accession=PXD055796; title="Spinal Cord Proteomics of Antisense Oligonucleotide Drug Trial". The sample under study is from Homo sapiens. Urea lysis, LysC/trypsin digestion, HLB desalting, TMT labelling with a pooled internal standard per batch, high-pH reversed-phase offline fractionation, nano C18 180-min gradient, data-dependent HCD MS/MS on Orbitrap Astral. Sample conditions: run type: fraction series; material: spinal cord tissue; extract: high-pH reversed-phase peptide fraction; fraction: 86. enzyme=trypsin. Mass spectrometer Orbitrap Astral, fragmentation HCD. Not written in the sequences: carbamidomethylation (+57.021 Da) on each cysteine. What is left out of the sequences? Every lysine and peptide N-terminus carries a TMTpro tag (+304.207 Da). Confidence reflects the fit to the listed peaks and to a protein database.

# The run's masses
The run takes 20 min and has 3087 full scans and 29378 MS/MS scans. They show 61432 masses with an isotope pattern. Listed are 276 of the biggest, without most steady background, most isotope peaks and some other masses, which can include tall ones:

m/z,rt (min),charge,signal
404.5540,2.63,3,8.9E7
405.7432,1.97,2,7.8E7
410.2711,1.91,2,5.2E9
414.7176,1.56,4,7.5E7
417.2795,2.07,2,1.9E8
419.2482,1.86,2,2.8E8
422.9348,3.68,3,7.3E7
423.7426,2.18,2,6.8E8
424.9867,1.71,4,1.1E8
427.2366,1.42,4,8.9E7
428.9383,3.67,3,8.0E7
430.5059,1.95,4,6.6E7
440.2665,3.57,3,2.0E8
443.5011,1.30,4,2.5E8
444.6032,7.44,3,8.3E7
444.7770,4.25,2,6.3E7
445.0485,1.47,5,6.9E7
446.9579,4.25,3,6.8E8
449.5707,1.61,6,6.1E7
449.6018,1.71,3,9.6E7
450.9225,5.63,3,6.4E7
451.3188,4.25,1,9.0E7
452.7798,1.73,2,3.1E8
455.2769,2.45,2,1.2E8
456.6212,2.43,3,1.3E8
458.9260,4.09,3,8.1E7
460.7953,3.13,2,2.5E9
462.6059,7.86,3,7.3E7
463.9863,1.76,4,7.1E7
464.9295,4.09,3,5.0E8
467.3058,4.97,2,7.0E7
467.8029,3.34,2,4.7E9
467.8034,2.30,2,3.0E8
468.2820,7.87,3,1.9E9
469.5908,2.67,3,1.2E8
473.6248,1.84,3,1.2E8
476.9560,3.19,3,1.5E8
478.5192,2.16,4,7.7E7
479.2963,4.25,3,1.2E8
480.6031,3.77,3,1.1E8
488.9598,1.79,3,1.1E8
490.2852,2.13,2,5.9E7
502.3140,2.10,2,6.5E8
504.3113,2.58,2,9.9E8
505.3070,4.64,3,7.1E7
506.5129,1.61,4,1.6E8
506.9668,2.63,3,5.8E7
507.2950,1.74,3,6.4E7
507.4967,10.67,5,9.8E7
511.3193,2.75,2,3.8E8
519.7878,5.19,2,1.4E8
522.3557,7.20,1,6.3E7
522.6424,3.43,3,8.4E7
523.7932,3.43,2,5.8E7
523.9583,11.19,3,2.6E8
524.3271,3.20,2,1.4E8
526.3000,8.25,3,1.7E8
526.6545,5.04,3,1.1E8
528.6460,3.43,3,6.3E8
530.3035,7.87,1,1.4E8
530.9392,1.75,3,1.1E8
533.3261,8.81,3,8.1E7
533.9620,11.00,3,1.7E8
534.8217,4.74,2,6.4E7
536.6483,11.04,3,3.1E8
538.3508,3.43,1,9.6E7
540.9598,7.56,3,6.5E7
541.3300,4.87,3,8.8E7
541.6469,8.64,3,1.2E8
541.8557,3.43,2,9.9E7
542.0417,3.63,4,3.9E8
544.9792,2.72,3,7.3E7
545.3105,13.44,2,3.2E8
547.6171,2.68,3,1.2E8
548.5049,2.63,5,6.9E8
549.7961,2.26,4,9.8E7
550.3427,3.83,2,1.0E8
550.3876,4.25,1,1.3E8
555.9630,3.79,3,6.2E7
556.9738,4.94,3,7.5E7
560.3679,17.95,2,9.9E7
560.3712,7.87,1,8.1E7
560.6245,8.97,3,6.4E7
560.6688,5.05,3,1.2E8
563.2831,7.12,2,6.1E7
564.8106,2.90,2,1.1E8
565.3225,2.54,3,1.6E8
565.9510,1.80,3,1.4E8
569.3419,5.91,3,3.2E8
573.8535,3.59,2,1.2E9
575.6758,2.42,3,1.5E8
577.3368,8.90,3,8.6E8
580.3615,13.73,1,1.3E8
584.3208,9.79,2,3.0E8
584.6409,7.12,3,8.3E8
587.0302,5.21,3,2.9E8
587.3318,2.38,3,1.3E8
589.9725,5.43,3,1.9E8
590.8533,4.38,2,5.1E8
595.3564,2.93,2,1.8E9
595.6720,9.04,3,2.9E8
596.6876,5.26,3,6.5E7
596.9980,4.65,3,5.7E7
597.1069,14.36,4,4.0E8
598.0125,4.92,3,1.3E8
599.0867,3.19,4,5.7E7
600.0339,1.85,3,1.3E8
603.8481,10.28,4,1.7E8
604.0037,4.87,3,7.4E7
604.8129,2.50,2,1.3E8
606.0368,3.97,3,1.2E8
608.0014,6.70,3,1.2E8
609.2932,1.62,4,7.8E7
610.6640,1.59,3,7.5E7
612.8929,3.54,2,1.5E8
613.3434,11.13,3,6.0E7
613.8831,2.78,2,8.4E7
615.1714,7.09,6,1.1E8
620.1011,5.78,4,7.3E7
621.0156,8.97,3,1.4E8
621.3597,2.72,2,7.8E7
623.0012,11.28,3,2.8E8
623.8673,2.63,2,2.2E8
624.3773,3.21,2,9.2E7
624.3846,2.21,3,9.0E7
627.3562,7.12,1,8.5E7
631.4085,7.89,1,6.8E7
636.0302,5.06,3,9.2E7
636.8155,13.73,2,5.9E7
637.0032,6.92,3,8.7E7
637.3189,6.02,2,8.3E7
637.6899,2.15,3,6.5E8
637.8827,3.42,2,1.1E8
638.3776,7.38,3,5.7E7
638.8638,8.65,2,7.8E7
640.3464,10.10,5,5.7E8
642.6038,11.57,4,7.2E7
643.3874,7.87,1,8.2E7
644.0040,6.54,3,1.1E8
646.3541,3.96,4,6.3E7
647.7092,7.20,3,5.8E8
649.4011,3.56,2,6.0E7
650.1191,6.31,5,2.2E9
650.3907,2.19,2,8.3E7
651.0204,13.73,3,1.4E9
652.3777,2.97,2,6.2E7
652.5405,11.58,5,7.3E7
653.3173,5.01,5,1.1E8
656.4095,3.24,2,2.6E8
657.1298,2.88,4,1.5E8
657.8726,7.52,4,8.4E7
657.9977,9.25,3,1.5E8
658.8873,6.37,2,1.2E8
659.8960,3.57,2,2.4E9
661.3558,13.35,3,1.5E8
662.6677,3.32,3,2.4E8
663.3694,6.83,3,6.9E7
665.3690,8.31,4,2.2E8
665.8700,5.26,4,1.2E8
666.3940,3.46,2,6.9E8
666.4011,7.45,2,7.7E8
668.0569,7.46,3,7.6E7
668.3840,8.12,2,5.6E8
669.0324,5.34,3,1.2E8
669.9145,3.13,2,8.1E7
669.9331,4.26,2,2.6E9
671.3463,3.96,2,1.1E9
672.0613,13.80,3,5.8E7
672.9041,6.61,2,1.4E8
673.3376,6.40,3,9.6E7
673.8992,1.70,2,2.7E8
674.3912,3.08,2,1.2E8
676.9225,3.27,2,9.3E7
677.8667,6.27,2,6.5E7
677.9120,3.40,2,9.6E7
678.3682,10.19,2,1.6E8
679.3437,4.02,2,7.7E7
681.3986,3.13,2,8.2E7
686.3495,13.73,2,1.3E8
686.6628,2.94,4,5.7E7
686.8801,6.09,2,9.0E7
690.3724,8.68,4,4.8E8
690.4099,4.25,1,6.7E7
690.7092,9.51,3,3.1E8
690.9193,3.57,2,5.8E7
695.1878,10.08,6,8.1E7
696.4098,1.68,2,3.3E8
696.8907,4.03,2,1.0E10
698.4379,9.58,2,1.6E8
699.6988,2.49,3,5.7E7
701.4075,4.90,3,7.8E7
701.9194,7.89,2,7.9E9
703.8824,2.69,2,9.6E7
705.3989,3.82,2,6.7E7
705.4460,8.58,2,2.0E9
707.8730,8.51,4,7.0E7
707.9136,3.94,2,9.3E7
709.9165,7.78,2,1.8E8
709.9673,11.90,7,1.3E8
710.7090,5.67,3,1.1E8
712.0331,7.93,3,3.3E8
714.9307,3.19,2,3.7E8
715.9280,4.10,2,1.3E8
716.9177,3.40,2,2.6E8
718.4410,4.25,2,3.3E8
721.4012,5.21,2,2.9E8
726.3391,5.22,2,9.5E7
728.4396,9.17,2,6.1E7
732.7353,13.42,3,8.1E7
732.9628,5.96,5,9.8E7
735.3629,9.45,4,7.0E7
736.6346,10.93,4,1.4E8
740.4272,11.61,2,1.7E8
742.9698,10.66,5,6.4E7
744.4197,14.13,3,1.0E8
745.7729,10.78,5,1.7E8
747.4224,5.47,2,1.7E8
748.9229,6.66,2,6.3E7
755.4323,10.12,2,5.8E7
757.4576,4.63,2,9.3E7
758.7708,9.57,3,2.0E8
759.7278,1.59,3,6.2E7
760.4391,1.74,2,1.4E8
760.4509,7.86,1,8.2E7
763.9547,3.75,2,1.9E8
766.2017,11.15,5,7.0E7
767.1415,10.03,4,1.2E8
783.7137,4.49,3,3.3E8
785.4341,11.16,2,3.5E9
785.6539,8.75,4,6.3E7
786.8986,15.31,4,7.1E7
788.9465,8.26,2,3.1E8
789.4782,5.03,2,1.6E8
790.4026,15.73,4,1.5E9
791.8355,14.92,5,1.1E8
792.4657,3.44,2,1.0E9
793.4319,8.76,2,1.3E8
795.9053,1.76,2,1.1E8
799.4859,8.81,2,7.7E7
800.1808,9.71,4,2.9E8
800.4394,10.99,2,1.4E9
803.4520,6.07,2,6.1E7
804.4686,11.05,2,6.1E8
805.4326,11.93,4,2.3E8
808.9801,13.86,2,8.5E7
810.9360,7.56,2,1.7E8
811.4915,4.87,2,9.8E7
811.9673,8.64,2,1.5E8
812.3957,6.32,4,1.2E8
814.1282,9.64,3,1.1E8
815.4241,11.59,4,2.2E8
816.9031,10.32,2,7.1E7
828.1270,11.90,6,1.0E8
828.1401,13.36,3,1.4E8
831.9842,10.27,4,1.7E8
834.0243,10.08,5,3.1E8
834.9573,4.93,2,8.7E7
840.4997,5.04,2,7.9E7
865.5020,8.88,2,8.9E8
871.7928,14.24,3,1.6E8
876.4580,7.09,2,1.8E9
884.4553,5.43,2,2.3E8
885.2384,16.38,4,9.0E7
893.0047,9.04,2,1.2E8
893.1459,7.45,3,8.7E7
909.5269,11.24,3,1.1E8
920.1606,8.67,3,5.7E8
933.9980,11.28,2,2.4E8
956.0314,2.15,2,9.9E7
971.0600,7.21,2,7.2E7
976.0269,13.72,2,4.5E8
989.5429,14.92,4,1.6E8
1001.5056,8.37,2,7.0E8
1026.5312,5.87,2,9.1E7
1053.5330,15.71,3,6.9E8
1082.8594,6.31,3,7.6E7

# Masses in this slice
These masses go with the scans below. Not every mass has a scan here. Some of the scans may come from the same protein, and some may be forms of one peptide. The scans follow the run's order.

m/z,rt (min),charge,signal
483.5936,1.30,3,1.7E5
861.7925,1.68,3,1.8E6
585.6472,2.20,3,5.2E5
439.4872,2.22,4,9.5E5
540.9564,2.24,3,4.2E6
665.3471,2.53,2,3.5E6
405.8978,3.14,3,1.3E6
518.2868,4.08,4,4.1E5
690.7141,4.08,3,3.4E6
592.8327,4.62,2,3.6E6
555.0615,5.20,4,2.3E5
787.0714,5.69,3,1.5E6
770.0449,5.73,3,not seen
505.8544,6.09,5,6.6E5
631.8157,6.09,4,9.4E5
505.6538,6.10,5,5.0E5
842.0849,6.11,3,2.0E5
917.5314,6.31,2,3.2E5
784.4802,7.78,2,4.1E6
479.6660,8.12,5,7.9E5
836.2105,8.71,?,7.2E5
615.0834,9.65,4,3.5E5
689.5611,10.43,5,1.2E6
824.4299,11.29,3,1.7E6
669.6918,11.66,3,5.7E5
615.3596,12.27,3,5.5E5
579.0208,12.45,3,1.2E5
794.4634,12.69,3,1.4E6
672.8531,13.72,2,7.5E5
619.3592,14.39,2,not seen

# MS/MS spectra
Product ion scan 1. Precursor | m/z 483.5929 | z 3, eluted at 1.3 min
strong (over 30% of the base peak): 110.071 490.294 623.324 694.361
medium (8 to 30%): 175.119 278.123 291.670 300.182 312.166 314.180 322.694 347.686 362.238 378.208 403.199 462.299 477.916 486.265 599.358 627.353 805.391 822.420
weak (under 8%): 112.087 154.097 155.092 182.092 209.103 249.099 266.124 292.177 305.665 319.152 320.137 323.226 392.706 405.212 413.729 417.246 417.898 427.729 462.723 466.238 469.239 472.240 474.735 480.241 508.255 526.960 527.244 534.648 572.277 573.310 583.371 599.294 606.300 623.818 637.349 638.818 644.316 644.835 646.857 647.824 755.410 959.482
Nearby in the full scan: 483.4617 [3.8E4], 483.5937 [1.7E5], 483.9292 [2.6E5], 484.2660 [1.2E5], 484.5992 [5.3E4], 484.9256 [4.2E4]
Peak identities:
175.119 → y1 +R
417.246 → y3 +LE
486.265 → y4 +S(-h2o)
623.324 → y5 +H
312.166 → y5^2
694.361 → y6 +A
347.686 → y6^2
822.420 → y7 +Q
959.482 → y8 +H
480.241 → y8^2
362.238 → b1 +G
490.294 → b2 +Q
627.353 → b3 +H
314.180 → b3^2
755.410 → b4 +Q
378.208 → b4^2
413.729 → b5^2 +A
573.310 → b8^2 +HS(-h2o)L
469.239 → y4-NH3
606.300 → y5-NH3
805.391 → y7-NH3
403.199 → y7-NH3^2
305.665 → b3-NH3^2
405.212 → b5-NH3^2
508.255 → b7-NH3^2
462.299 → a2
599.358 → a3
477.916 → precursor-NH3^3
209.103 → internal-AH
266.124 → internal-QH
278.123 → internal-AHS(-h2o)
110.071 → Imm-H
112.087 → Imm-R-NH3
Candidates:
1. GQHQAHS(-h2o)LER (90%)

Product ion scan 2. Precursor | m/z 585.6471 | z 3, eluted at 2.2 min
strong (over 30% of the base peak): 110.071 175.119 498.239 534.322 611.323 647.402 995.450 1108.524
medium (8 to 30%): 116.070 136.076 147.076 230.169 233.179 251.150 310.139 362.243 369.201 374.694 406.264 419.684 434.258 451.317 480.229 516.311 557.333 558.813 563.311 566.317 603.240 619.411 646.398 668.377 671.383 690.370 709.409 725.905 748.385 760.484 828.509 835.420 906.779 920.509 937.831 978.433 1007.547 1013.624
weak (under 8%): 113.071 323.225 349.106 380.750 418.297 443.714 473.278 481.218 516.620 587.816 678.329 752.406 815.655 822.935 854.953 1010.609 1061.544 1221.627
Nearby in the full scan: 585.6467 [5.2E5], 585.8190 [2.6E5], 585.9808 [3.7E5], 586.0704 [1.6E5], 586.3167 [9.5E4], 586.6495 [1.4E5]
Peak identities:
175.119 → y1 +R
369.201 → y3 +GH
498.239 → y4 +E
611.323 → y5 +L
748.385 → y6 +H
374.694 → y6^2
835.420 → y7 +S
995.450 → y8 +C
1108.524 → y9 +L
1221.627 → y10 +I
406.264 → b1 +T
534.322 → b2 +Q
647.402 → b3 +I
760.484 → b4 +L
920.509 → b5 +C
1007.547 → b6 +S
480.229 → y4-H2O
481.218 → y4-NH3
978.433 → y8-NH3
516.311 → b2-H2O
619.411 → a3
251.150 → internal-HL
110.071 → Imm-H
Candidates:
1. TQILCSHLEGHR (99%)

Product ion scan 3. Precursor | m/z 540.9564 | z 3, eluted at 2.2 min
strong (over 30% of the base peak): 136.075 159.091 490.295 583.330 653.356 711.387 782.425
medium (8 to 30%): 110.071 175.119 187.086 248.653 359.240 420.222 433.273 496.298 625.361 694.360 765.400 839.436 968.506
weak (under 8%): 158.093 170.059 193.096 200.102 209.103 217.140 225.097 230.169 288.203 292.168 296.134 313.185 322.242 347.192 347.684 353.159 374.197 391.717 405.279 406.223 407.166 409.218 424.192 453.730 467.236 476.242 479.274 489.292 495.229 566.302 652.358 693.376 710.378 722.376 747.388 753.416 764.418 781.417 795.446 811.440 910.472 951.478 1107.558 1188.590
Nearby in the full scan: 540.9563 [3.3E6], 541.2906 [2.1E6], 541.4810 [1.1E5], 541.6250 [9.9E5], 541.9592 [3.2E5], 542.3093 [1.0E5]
Peak identities:
175.119 → y1 +R
288.203 → y2 +L
359.240 → y3 +A
496.298 → y4 +H
248.653 → y4^2
583.330 → y5 +S
292.168 → y5^2
711.387 → y6 +Q
782.425 → y7 +A
391.717 → y7^2
968.506 → y8 +W
1188.590 → y10 +GY
433.273 → b1 +Q
490.295 → b2 +G
653.356 → b3 +Y
839.436 → b4 +W
910.472 → b5 +A
158.093 → y1-NH3
479.274 → y4-NH3
566.302 → y5-NH3
693.376 → y6-H2O
694.360 → y6-NH3
347.192 → y6-H2O^2
347.684 → y6-NH3^2
764.418 → y7-H2O
765.400 → y7-NH3
951.478 → y8-NH3
476.242 → y8-NH3^2
1107.558 → b7-H2O
405.279 → a1
625.361 → a3
811.440 → a4
200.102 → internal-AQ
209.103 → internal-HA
225.097 → internal-SH
296.134 → internal-SHA
353.159 → internal-QSH
409.218 → internal-SHAL
424.192 → internal-AQSH
110.071 → Imm-H
136.075 → Imm-Y
159.091 → Imm-W
Candidates:
1. QGYWAQSHALR (99%)

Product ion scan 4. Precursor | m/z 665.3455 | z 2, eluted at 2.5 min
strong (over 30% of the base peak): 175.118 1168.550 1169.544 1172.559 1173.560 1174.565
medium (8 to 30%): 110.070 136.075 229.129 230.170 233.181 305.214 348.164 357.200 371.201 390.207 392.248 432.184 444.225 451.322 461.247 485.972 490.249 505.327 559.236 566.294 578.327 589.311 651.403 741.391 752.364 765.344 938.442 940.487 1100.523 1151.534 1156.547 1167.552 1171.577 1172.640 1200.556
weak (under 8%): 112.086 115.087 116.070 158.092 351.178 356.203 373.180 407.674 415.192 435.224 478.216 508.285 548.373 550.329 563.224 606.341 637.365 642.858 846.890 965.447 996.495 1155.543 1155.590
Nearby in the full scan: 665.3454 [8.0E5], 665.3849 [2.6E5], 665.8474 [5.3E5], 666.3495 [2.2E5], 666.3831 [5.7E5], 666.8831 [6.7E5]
Peak identities:
175.118 → y1 +R
390.207 → y4 +GSA
461.247 → y5 +A
589.311 → y6 +Q
752.364 → y7 +Y
938.442 → y8 +W
392.248 → b1 +S
578.327 → b2 +W
741.391 → b3 +Y
940.487 → b5 +QA
1155.590 → b8 +GSA
158.092 → y1-NH3
229.129 → y2-NH3
373.180 → y4-NH3
444.225 → y5-NH3
550.329 → a2
112.086 → Imm-R-NH3
136.075 → Imm-Y
305.214 → cleaved tag
Candidates:
1. SWYQAGSAR (99%)

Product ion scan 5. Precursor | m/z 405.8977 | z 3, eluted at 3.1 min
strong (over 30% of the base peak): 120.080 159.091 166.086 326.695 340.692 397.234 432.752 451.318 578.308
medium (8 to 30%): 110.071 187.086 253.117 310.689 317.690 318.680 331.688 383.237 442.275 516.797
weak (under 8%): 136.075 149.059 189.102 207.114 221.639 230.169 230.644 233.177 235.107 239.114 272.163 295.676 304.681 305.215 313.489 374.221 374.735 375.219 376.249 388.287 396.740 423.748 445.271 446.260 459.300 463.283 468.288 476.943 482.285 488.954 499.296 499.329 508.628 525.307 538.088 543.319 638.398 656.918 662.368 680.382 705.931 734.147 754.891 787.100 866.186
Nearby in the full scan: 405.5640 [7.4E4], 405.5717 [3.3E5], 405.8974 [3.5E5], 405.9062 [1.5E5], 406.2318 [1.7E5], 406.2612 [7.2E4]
Peak identities:
166.086 → y1 +F
253.117 → y2 +S
442.275 → b1 +H
221.639 → b1^2
543.319 → b2 +T
272.163 → b2^2
680.382 → b3 +H
340.692 → b3^2
397.234 → b4^2 +L
432.752 → b5^2 +A
482.285 → b6^2 +V
235.107 → y2-H2O
525.307 → b2-H2O
662.368 → b3-H2O
331.688 → b3-H2O^2
423.748 → b5-H2O^2
516.797 → b7-H2O^2
239.114 → internal-TH
110.071 → Imm-H
120.080 → Imm-F
305.215 → cleaved tag
Candidates:
1. HTHLAVSF (99%)

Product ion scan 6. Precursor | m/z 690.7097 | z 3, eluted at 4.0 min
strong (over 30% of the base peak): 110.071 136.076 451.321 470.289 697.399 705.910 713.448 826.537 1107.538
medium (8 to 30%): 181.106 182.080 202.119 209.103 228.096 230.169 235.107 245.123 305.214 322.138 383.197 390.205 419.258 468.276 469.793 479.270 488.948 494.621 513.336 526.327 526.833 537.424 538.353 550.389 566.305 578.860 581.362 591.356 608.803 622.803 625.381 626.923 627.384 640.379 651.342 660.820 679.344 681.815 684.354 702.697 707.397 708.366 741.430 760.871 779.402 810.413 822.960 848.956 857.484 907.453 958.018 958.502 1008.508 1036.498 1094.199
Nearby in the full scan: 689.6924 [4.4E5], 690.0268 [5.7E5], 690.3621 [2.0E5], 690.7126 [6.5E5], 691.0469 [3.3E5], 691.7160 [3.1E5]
Peak identities:
451.321 → y1 +K
550.389 → y2 +V
713.448 → y3 +Y
826.537 → y4 +I
419.258 → b1 +N
651.342 → b3 +TM
708.366 → b4 +G
779.402 → b5 +A
907.453 → b6 +Q
1036.498 → b7 +E
1107.538 → b8 +A
622.803 → b9^2 +H
679.344 → b10^2 +I
760.871 → b11^2 +Y
810.413 → b12^2 +V
1008.508 → a7
181.106 → internal-AH-CO
209.103 → internal-AH
110.071 → Imm-H
136.076 → Imm-Y
305.214 → cleaved tag
Candidates:
1. NTMGAQEAHIYVK (90%)

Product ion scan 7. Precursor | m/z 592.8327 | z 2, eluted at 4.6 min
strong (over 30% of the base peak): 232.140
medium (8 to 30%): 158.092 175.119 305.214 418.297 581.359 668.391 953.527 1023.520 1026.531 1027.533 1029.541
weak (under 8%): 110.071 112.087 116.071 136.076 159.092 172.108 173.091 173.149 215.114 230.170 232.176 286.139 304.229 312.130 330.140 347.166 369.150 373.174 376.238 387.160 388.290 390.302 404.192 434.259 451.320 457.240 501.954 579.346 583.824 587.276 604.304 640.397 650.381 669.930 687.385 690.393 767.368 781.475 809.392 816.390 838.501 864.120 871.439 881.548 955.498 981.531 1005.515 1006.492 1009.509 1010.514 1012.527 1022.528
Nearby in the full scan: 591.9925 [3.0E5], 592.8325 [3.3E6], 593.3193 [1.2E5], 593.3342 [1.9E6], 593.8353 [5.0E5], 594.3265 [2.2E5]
Peak identities:
175.119 → y1 +R
604.304 → y6
767.368 → y7 +Y
418.297 → b1 +L
581.359 → b2 +Y
668.391 → b3 +S
158.092 → y1-NH3
587.276 → y6-NH3
650.381 → b3-H2O
390.302 → a1
640.397 → a3
583.824 → precursor-H2O^2
286.139 → internal-SPT
112.087 → Imm-R-NH3
136.076 → Imm-Y
305.214 → cleaved tag
Candidates:
1. LYSGSPTR (85%)
2. something unlisted (15%)

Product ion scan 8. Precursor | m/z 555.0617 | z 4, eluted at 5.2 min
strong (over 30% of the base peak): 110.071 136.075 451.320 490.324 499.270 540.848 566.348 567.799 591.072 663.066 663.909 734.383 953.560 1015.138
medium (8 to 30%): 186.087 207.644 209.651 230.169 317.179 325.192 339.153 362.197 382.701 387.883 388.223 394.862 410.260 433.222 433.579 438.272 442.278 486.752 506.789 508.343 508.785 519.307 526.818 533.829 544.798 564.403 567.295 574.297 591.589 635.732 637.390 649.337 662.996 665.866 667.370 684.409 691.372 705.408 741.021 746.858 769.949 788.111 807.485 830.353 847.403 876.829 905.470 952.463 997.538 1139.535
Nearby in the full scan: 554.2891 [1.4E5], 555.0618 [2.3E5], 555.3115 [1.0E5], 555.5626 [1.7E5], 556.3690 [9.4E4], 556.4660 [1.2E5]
Peak identities:
451.320 → y1 +K
566.348 → y2 +N(deam)
637.390 → y3 +A
807.485 → y5 +GL
442.278 → b1 +H
997.538 → b6
499.270 → b6^2
567.799 → b7^2 +H
649.337 → b8^2 +Y
433.222 → b8^3
734.383 → b10^2 +LG
110.071 → Imm-H
136.075 → Imm-Y
Candidates:
1. HQAQIDHYLGLAN(deam)K (99%)

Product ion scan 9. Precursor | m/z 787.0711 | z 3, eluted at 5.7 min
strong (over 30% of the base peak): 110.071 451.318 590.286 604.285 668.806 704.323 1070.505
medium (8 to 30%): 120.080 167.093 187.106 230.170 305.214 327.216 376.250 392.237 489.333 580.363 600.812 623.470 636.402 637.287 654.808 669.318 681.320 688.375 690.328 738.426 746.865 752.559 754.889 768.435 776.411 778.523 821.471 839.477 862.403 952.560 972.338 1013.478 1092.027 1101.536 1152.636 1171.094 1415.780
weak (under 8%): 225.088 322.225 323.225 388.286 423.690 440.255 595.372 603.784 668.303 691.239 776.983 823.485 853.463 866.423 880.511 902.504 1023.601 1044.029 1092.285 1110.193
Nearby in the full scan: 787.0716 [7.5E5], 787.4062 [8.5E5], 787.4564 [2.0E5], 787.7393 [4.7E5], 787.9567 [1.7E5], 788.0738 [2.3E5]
Peak identities:
451.318 → y1 +K
580.363 → y2 +E
738.426 → y4 +GT
839.477 → y5 +T
952.560 → y6 +L
1023.601 → y7 +A
1152.636 → y8 +E
862.403 → y13^2
376.250 → b1 +A
489.333 → b2 +L
636.402 → b3 +F
1013.478 → b6 +CGC
1070.505 → b7 +G
604.285 → b8^2 +H
668.806 → b9^2 +E
704.323 → b10^2 +A
821.471 → y5-H2O
110.071 → Imm-H
120.080 → Imm-F
305.214 → cleaved tag
Candidates:
1. ALFCGCGHEALTGTEK (99%)

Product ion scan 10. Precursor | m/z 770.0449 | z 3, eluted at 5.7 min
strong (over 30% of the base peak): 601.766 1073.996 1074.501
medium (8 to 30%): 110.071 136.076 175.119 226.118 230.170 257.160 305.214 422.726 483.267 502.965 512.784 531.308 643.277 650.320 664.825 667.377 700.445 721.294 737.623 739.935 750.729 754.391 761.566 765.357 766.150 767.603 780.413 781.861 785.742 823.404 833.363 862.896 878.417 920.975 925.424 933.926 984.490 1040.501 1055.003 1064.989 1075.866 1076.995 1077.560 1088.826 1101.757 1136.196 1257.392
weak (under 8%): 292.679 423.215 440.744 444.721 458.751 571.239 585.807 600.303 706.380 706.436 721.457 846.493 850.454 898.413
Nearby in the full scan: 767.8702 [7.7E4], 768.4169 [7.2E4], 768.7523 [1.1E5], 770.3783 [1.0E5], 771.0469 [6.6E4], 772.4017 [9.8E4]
Peak identities:
175.119 → y1 +R
483.267 → y5
850.454 → y10
862.896 → y17^2
898.413 → y18^2 +A
933.926 → y19^2 +A
257.160 → b2^2 +HA
292.679 → b3^2 +A
765.357 → b11^2
925.424 → y19-NH3^2
110.071 → Imm-H
136.076 → Imm-Y
305.214 → cleaved tag
Candidates:
1. HAAYSVGWEMAPAGAPGPGR plus a sodium ion in place of a proton (+21.982 Da), site not determined (35%)
2. something unlisted (65%)

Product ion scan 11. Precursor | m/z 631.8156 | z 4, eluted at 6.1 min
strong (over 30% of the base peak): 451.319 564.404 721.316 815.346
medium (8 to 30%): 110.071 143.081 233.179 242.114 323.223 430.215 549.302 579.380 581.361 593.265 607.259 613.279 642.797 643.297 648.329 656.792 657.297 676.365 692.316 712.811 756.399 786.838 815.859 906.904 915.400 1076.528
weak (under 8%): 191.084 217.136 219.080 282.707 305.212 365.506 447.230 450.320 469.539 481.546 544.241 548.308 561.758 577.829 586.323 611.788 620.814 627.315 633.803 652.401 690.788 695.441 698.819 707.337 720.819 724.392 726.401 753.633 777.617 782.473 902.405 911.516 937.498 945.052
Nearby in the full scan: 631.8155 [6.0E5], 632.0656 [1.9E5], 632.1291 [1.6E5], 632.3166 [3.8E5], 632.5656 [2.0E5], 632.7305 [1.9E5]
Peak identities:
451.319 → y1 +K
564.404 → y2 +I
282.707 → y2^2
695.441 → y3 +M
782.473 → y4 +S
756.399 → b4
447.230 → b5^2 +H
607.259 → b7^2 +CC
656.792 → b8^2 +V
721.316 → b9^2 +E
786.838 → b10^2 +M
815.346 → b11^2 +G
915.400 → b13^2 +LS
712.811 → b9-NH3^2
906.904 → b13-NH3^2
627.315 → precursor-H2O^4
191.084 → internal-SM-CO
219.080 → internal-SM
110.071 → Imm-H
305.212 → cleaved tag
657.297 → b8^2+i
Candidates:
1. QDHAHCCVEMGLSMIK (99%)

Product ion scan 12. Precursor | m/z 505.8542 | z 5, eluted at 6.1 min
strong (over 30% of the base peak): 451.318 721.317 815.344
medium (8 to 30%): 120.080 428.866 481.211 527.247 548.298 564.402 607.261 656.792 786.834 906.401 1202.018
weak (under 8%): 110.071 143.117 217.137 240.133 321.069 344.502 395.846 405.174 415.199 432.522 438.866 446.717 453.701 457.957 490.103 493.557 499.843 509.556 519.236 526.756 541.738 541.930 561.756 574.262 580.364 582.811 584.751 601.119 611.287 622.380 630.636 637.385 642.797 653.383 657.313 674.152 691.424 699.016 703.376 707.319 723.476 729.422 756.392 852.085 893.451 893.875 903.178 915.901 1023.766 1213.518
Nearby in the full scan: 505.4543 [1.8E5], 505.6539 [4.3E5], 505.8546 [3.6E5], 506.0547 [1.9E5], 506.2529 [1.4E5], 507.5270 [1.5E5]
Peak identities:
451.318 → y1 +K
564.402 → y2 +I
548.298 → b2 +QD
756.392 → b4 +HA
893.451 → b5 +H
527.247 → b6^2 +C
1213.518 → b7 +C
607.261 → b7^2
405.174 → b7^3
656.792 → b8^2 +V
721.317 → b9^2 +E
481.211 → b9^3
786.834 → b10^2 +M
815.344 → b11^2 +G
906.401 → b13-H2O^2
321.069 → internal-CC
110.071 → Imm-H
Candidates:
1. QDHAHCCVEMGLSMIK as its M+1 isotope (99%)

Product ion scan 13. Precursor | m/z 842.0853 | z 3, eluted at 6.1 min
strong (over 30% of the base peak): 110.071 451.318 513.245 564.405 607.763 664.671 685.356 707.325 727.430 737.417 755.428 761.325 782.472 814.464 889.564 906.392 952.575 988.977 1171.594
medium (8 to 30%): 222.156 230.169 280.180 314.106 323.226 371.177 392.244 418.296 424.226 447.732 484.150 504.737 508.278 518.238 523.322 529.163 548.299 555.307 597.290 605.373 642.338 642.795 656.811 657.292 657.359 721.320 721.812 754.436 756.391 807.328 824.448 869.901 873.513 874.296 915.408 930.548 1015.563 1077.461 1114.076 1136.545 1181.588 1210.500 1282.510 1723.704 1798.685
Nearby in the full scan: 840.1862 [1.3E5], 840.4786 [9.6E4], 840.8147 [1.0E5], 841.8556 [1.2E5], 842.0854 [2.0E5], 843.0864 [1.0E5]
Same neutral mass as scan 11, at another charge and at about the same time. Shared peaks include scan 11's b4, b9^2, b13^2, y1, y2 and y4.
Peak identities:
451.318 → y1 +K
564.405 → y2 +I
782.472 → y4 +SM
952.575 → y6 +GL
988.977 → y14^2
548.299 → b2 +QD
685.356 → b3 +H
756.391 → b4 +A
721.320 → b9^2
915.408 → b13^2
518.238 → b6-H2O^2
906.392 → b13-H2O^2
657.359 → a3
529.163 → internal-AHCC
110.071 → Imm-H
Candidates:
1. QDHAHCCVEMGLSMIK (99%)

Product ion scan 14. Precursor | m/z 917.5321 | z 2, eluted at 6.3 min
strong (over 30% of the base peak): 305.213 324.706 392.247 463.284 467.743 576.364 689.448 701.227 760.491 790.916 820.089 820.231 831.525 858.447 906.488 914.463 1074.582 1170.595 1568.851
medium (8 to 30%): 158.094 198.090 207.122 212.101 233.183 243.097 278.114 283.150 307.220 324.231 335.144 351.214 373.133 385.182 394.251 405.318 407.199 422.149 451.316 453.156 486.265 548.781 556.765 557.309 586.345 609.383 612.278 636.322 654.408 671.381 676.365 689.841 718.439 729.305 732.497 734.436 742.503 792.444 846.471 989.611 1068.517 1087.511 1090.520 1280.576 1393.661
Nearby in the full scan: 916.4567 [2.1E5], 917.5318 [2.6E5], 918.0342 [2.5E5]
Peak identities:
451.316 → y1 +K
792.444 → y4 +PDE
906.488 → y5 +N
1074.582 → y7 +AP
392.247 → b1 +S
463.284 → b2 +A
576.364 → b3 +I
689.448 → b4 +L
760.491 → b5 +A
831.525 → b6 +A
732.497 → a5
305.213 → cleaved tag
Candidates:
1. SAILAAPNPDEK (99%)

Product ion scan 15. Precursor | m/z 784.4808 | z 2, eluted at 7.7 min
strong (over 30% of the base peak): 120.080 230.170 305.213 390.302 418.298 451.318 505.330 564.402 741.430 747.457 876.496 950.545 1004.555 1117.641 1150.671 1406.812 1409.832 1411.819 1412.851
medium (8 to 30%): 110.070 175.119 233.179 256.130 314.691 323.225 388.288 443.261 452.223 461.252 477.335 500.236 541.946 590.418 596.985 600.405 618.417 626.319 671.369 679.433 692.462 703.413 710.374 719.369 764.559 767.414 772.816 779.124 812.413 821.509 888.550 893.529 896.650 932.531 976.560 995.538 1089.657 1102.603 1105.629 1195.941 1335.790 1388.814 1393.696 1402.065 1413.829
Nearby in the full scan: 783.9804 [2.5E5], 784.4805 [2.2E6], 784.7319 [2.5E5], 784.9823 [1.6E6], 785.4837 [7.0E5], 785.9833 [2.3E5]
Peak identities:
451.318 → y1 +K
564.402 → y2 +L
692.462 → y3 +Q
821.509 → y4 +E
950.545 → y5 +E
1150.671 → y7 +SL
418.298 → b1 +I
505.330 → b2 +S
618.417 → b3 +L
747.457 → b4 +E
876.496 → b5 +E
1004.555 → b6 +Q
1117.641 → b7 +L
932.531 → y5-H2O
600.405 → b3-H2O
390.302 → a1
477.335 → a2
590.418 → a3
976.560 → a6
500.236 → internal-LEEQ
305.213 → cleaved tag
Candidates:
1. ISLEEQLK (99%)

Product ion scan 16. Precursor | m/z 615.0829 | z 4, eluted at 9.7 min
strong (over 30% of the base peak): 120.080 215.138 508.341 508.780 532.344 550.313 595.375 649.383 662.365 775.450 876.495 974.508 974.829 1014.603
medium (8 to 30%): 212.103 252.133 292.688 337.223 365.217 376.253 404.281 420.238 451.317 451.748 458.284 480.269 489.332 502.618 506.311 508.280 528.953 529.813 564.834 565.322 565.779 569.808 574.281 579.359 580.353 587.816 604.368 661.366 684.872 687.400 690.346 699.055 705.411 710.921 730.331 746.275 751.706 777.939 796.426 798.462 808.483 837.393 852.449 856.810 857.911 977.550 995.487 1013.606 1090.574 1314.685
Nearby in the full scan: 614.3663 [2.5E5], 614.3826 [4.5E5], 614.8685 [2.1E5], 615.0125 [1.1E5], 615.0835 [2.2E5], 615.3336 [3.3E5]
Peak identities:
451.317 → y1 +K
508.341 → y2 +G
595.375 → y3 +S
420.238 → b1 +D
662.365 → b3 +LE
775.450 → b4 +L
876.495 → b5 +T
1314.685 → b10-H2O
Candidates:
1. DLELTPNSGTLCGSLSGK (90%)

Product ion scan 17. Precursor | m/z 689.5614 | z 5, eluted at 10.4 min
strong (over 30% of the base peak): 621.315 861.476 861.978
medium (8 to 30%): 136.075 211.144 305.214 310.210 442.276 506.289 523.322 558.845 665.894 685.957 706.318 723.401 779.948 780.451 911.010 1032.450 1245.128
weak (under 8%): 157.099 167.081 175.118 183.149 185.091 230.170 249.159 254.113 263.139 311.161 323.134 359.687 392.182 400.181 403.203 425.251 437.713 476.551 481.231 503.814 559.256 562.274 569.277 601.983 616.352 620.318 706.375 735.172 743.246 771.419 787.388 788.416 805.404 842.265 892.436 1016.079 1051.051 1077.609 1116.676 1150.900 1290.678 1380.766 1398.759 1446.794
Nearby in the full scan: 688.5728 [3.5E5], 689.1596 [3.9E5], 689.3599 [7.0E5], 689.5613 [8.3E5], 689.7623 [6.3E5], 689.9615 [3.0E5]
Peak identities:
175.118 → y1 +R
442.276 → y4 +PLG
523.322 → y7^2 +NGK
1116.676 → y8 +A
558.845 → y8^2
616.352 → y9^2 +D
665.894 → y10^2 +V
723.401 → y11^2 +D
779.948 → y12^2 +L
861.476 → y13^2 +Y
911.010 → y14^2 +V
1016.079 → y16^2 +PL
506.289 → b3 +GSG
621.315 → b4 +D
805.404 → b6 +PS
892.436 → b7 +S
425.251 → y4-NH3
771.419 → y12-NH3^2
787.388 → b6-H2O
167.081 → internal-PS-H2O
183.149 → internal-PL-CO
185.091 → internal-PS
211.144 → internal-PL
263.139 → internal-VY
310.210 → internal-PLV
392.182 → internal-YLD
400.181 → internal-VDAN
136.075 → Imm-Y
305.214 → cleaved tag
780.451 → y12^2+i
861.978 → y13^2+i
Candidates:
1. GSGDPSSSSSSGNPLVYLDVDANGKPLGR as its M+2 isotope (99%)

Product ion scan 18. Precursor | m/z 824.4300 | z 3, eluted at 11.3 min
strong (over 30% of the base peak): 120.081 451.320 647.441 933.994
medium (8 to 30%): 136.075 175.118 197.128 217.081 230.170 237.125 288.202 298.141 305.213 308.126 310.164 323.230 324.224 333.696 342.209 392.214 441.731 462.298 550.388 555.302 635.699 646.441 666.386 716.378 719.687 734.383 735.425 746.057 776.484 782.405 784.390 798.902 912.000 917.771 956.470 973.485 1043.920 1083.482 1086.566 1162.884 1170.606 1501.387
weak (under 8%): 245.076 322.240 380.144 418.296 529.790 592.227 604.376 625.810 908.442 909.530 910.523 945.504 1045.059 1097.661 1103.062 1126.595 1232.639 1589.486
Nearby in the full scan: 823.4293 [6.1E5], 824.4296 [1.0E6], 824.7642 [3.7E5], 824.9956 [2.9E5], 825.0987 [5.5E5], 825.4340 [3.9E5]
Peak identities:
451.320 → y1 +K
550.388 → y2 +V
647.441 → y3 +P
324.224 → y3^2
776.484 → y4 +E
462.298 → b1 +R(cit)
666.386 → b3 +GF
333.696 → b3^2
973.485 → b5 +CF
1086.566 → b6 +I
956.470 → b5-NH3
1170.606 → b7-NH3
380.144 → internal-YTD
120.081 → Imm-F
136.075 → Imm-Y
305.213 → cleaved tag
Candidates:
1. R(cit)GFCFITYTDEEPVK (90%)

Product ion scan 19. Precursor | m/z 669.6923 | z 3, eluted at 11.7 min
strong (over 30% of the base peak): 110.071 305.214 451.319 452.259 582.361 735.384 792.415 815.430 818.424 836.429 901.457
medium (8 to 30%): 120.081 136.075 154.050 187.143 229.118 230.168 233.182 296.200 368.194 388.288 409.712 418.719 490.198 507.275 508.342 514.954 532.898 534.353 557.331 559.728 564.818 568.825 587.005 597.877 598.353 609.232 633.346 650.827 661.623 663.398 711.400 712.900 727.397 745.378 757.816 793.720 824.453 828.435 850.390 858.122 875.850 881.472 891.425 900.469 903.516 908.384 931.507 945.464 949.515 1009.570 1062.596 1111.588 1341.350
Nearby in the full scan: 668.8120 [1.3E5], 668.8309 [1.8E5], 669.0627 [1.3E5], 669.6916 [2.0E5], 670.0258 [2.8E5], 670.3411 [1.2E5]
Peak identities:
451.319 → y1 +K
582.361 → y2 +M
711.400 → y3 +E
945.464 → y5 +SM(ox)
507.275 → b2 +SD
735.384 → b4 +LD
836.429 → b5 +T
949.515 → b6 +L
1062.596 → b7 +L
881.472 → y5-CH4SO
818.424 → b5-H2O
931.507 → b6-H2O
305.214 → cleaved tag
Candidates:
1. SDLDTLLSM(ox)EMK (85%)
2. SDLDTLLSMEM(ox)K (10%)
The peaks do not settle the modification site.

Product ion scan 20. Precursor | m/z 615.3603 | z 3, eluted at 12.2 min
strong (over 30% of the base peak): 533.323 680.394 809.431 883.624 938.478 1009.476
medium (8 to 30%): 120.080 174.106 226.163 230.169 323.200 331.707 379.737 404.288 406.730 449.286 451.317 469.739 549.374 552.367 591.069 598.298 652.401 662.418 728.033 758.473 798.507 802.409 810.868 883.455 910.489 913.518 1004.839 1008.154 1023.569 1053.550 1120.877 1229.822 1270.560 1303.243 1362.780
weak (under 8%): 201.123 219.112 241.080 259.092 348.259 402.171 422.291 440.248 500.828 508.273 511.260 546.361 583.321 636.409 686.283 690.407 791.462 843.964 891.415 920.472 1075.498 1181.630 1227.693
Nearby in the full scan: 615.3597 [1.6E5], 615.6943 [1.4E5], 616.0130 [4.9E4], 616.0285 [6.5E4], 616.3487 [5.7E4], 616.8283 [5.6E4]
Peak identities:
451.317 → y1 +K
226.163 → y1^2
552.367 → y2 +T
404.288 → b1 +V
533.323 → b2 +E
680.394 → b3 +F
809.431 → b4 +E
938.478 → b5 +E
662.418 → y3-H2O
331.707 → y3-H2O^2
920.472 → b5-H2O
652.401 → a3
910.489 → a5
120.080 → Imm-F
Candidates:
1. VEFEELLQTK (99%)

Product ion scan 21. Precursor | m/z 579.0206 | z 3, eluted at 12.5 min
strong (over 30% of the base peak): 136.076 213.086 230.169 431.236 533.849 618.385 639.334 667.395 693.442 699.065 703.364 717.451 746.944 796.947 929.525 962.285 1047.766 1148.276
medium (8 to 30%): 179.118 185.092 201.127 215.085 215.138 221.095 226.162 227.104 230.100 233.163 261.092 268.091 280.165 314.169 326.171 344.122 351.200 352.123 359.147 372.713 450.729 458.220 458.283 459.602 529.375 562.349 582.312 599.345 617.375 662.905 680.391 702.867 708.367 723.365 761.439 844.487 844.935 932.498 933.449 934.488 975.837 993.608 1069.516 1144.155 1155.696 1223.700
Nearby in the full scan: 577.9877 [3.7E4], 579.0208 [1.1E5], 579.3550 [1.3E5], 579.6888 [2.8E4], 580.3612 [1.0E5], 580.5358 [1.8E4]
Peak identities:
226.162 → y1^2 +K
693.442 → y3 +LE
618.385 → b3 +LAE
717.451 → b4 +V
929.525 → b6 +PD
1155.696 → b8 +LL
562.349 → y2-H2O
Candidates:
1. LAEVPDLLEK (95%)

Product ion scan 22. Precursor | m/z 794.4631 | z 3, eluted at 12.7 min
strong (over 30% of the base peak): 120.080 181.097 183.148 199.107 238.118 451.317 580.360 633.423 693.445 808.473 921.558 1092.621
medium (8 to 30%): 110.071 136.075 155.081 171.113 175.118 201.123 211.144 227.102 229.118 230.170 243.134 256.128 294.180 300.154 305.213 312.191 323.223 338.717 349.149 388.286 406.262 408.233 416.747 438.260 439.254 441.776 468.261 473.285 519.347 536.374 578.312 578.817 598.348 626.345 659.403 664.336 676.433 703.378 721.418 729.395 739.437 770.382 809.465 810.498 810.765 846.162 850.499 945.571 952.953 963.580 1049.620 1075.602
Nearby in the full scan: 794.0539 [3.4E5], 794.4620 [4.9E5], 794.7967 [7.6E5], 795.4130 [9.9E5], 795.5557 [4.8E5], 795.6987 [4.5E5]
Peak identities:
451.317 → y1 +K
580.360 → y2 +E
693.445 → y3 +I
808.473 → y4 +D
921.558 → y5 +L
406.262 → b1 +T
519.347 → b2 +L
676.433 → b3 +R(cit)
338.717 → b3^2
850.499 → b5 +SS
963.580 → b6 +L
1092.621 → b7 +E
659.403 → b3-NH3
416.747 → b5-H2O^2
945.571 → b6-H2O
473.285 → b6-H2O^2
1075.602 → b7-NH3
155.081 → internal-GP
171.113 → internal-PT-CO
181.097 → internal-PT-H2O
199.107 → internal-PT
201.123 → internal-SL
229.118 → internal-LD
238.118 → internal-GPT-H2O
243.134 → internal-LE
256.128 → internal-GPT
294.180 → internal-PTI-H2O
300.154 → internal-LEG
312.191 → internal-PTI
305.213 → cleaved tag
Candidates:
1. TLR(cit)SSLEGPTILDIEK (90%)

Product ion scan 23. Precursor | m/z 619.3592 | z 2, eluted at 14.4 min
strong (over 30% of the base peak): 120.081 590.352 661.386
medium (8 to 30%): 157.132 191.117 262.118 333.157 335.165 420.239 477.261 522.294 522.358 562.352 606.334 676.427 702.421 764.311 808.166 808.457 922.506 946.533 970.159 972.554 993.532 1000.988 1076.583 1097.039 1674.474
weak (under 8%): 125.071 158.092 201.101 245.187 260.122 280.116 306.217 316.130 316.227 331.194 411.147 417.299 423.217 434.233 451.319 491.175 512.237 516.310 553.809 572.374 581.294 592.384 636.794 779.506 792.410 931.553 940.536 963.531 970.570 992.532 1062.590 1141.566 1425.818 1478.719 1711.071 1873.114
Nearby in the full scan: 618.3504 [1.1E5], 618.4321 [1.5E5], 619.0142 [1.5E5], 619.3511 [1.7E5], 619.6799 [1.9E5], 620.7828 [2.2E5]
Peak identities:
245.187 → y2 +LI
316.227 → y3 +A
420.239 → b1 +D
477.261 → b2 +G
590.352 → b3 +L
661.386 → b4 +A
808.457 → b5 +F
922.506 → b6 +N
993.532 → b7 +A
562.352 → a3
262.118 → internal-FN
333.157 → internal-AFN
120.081 → Imm-F
Candidates:
1. DGLAFNALI (99%)

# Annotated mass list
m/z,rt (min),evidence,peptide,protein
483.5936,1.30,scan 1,GQHQAHS(-h2o)LER,PLP1
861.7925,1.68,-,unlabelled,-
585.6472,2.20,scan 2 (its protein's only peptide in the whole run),TQILCSHLEGHR,WFS1 (rests on one peptide)
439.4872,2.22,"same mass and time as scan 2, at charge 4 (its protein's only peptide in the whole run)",TQILCSHLEGHR,WFS1 (rests on one peptide)
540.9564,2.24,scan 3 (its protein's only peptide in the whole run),QGYWAQSHALR,TBC1D24 (rests on one peptide)
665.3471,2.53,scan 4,SWYQAGSAR,IGSF8
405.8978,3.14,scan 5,HTHLAVSF,IGSF8
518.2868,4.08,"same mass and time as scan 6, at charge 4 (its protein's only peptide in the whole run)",NTMGAQEAHIYVK,OPALIN (rests on one peptide)
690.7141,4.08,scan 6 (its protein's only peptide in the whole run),NTMGAQEAHIYVK,OPALIN (rests on one peptide)
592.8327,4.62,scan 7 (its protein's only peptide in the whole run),LYSGSPTR,WDR59 (rests on one peptide)
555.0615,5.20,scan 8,HQAQIDHYLGLAN(deam)K,RTN4
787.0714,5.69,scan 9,ALFCGCGHEALTGTEK,PLP1
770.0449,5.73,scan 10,"HAAYSVGWEMAPAGAPGPGR plus a sodium ion in place of a proton (+21.982 Da), site not determined (only a guess)","IGSF8, if the peptide is right"
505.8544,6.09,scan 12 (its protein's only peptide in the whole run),QDHAHCCVEMGLSMIK as its M+1 isotope,ADCY8 (rests on one peptide)
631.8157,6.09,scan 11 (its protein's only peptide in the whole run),QDHAHCCVEMGLSMIK,ADCY8 (rests on one peptide)
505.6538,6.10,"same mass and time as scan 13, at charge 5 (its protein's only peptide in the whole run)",QDHAHCCVEMGLSMIK,ADCY8 (rests on one peptide)
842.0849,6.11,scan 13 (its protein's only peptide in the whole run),QDHAHCCVEMGLSMIK,ADCY8 (rests on one peptide)
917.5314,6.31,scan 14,SAILAAPNPDEK,STX1B
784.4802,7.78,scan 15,ISLEEQLK,RABEP1
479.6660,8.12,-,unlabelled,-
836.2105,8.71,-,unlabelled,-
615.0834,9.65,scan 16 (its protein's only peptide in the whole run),DLELTPNSGTLCGSLSGK,MPP2 (rests on one peptide)
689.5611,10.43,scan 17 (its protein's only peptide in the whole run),GSGDPSSSSSSGNPLVYLDVDANGKPLGR as its M+2 isotope,PPIF (rests on one peptide)
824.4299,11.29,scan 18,R(cit)GFCFITYTDEEPVK,HNRNPDL
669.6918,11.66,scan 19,SDLDTLLSM(ox)EMK (site uncertain),ELMO2
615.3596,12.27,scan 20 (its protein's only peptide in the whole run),VEFEELLQTK,PDZD8 (rests on one peptide)
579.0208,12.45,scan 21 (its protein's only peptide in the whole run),LAEVPDLLEK,ERBB3 (rests on one peptide)
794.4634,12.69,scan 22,TLR(cit)SSLEGPTILDIEK,CYFIP1
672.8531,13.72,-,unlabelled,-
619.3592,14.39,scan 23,DGLAFNALI,ACTN4 (or a close relative)

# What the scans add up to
- Scans 1 and 9: 2 peptides of Myelin proteolipid protein (PLP1, P60201). These scans cover residues 30-45 and 128-137 of its 277 residues.
- Scans 4 and 5: 2 peptides of Immunoglobulin superfamily member 8 (IGSF8, Q969P0). These scans cover residues 195-202 and 556-564 of its 613 residues. Scan 10 may belong here too.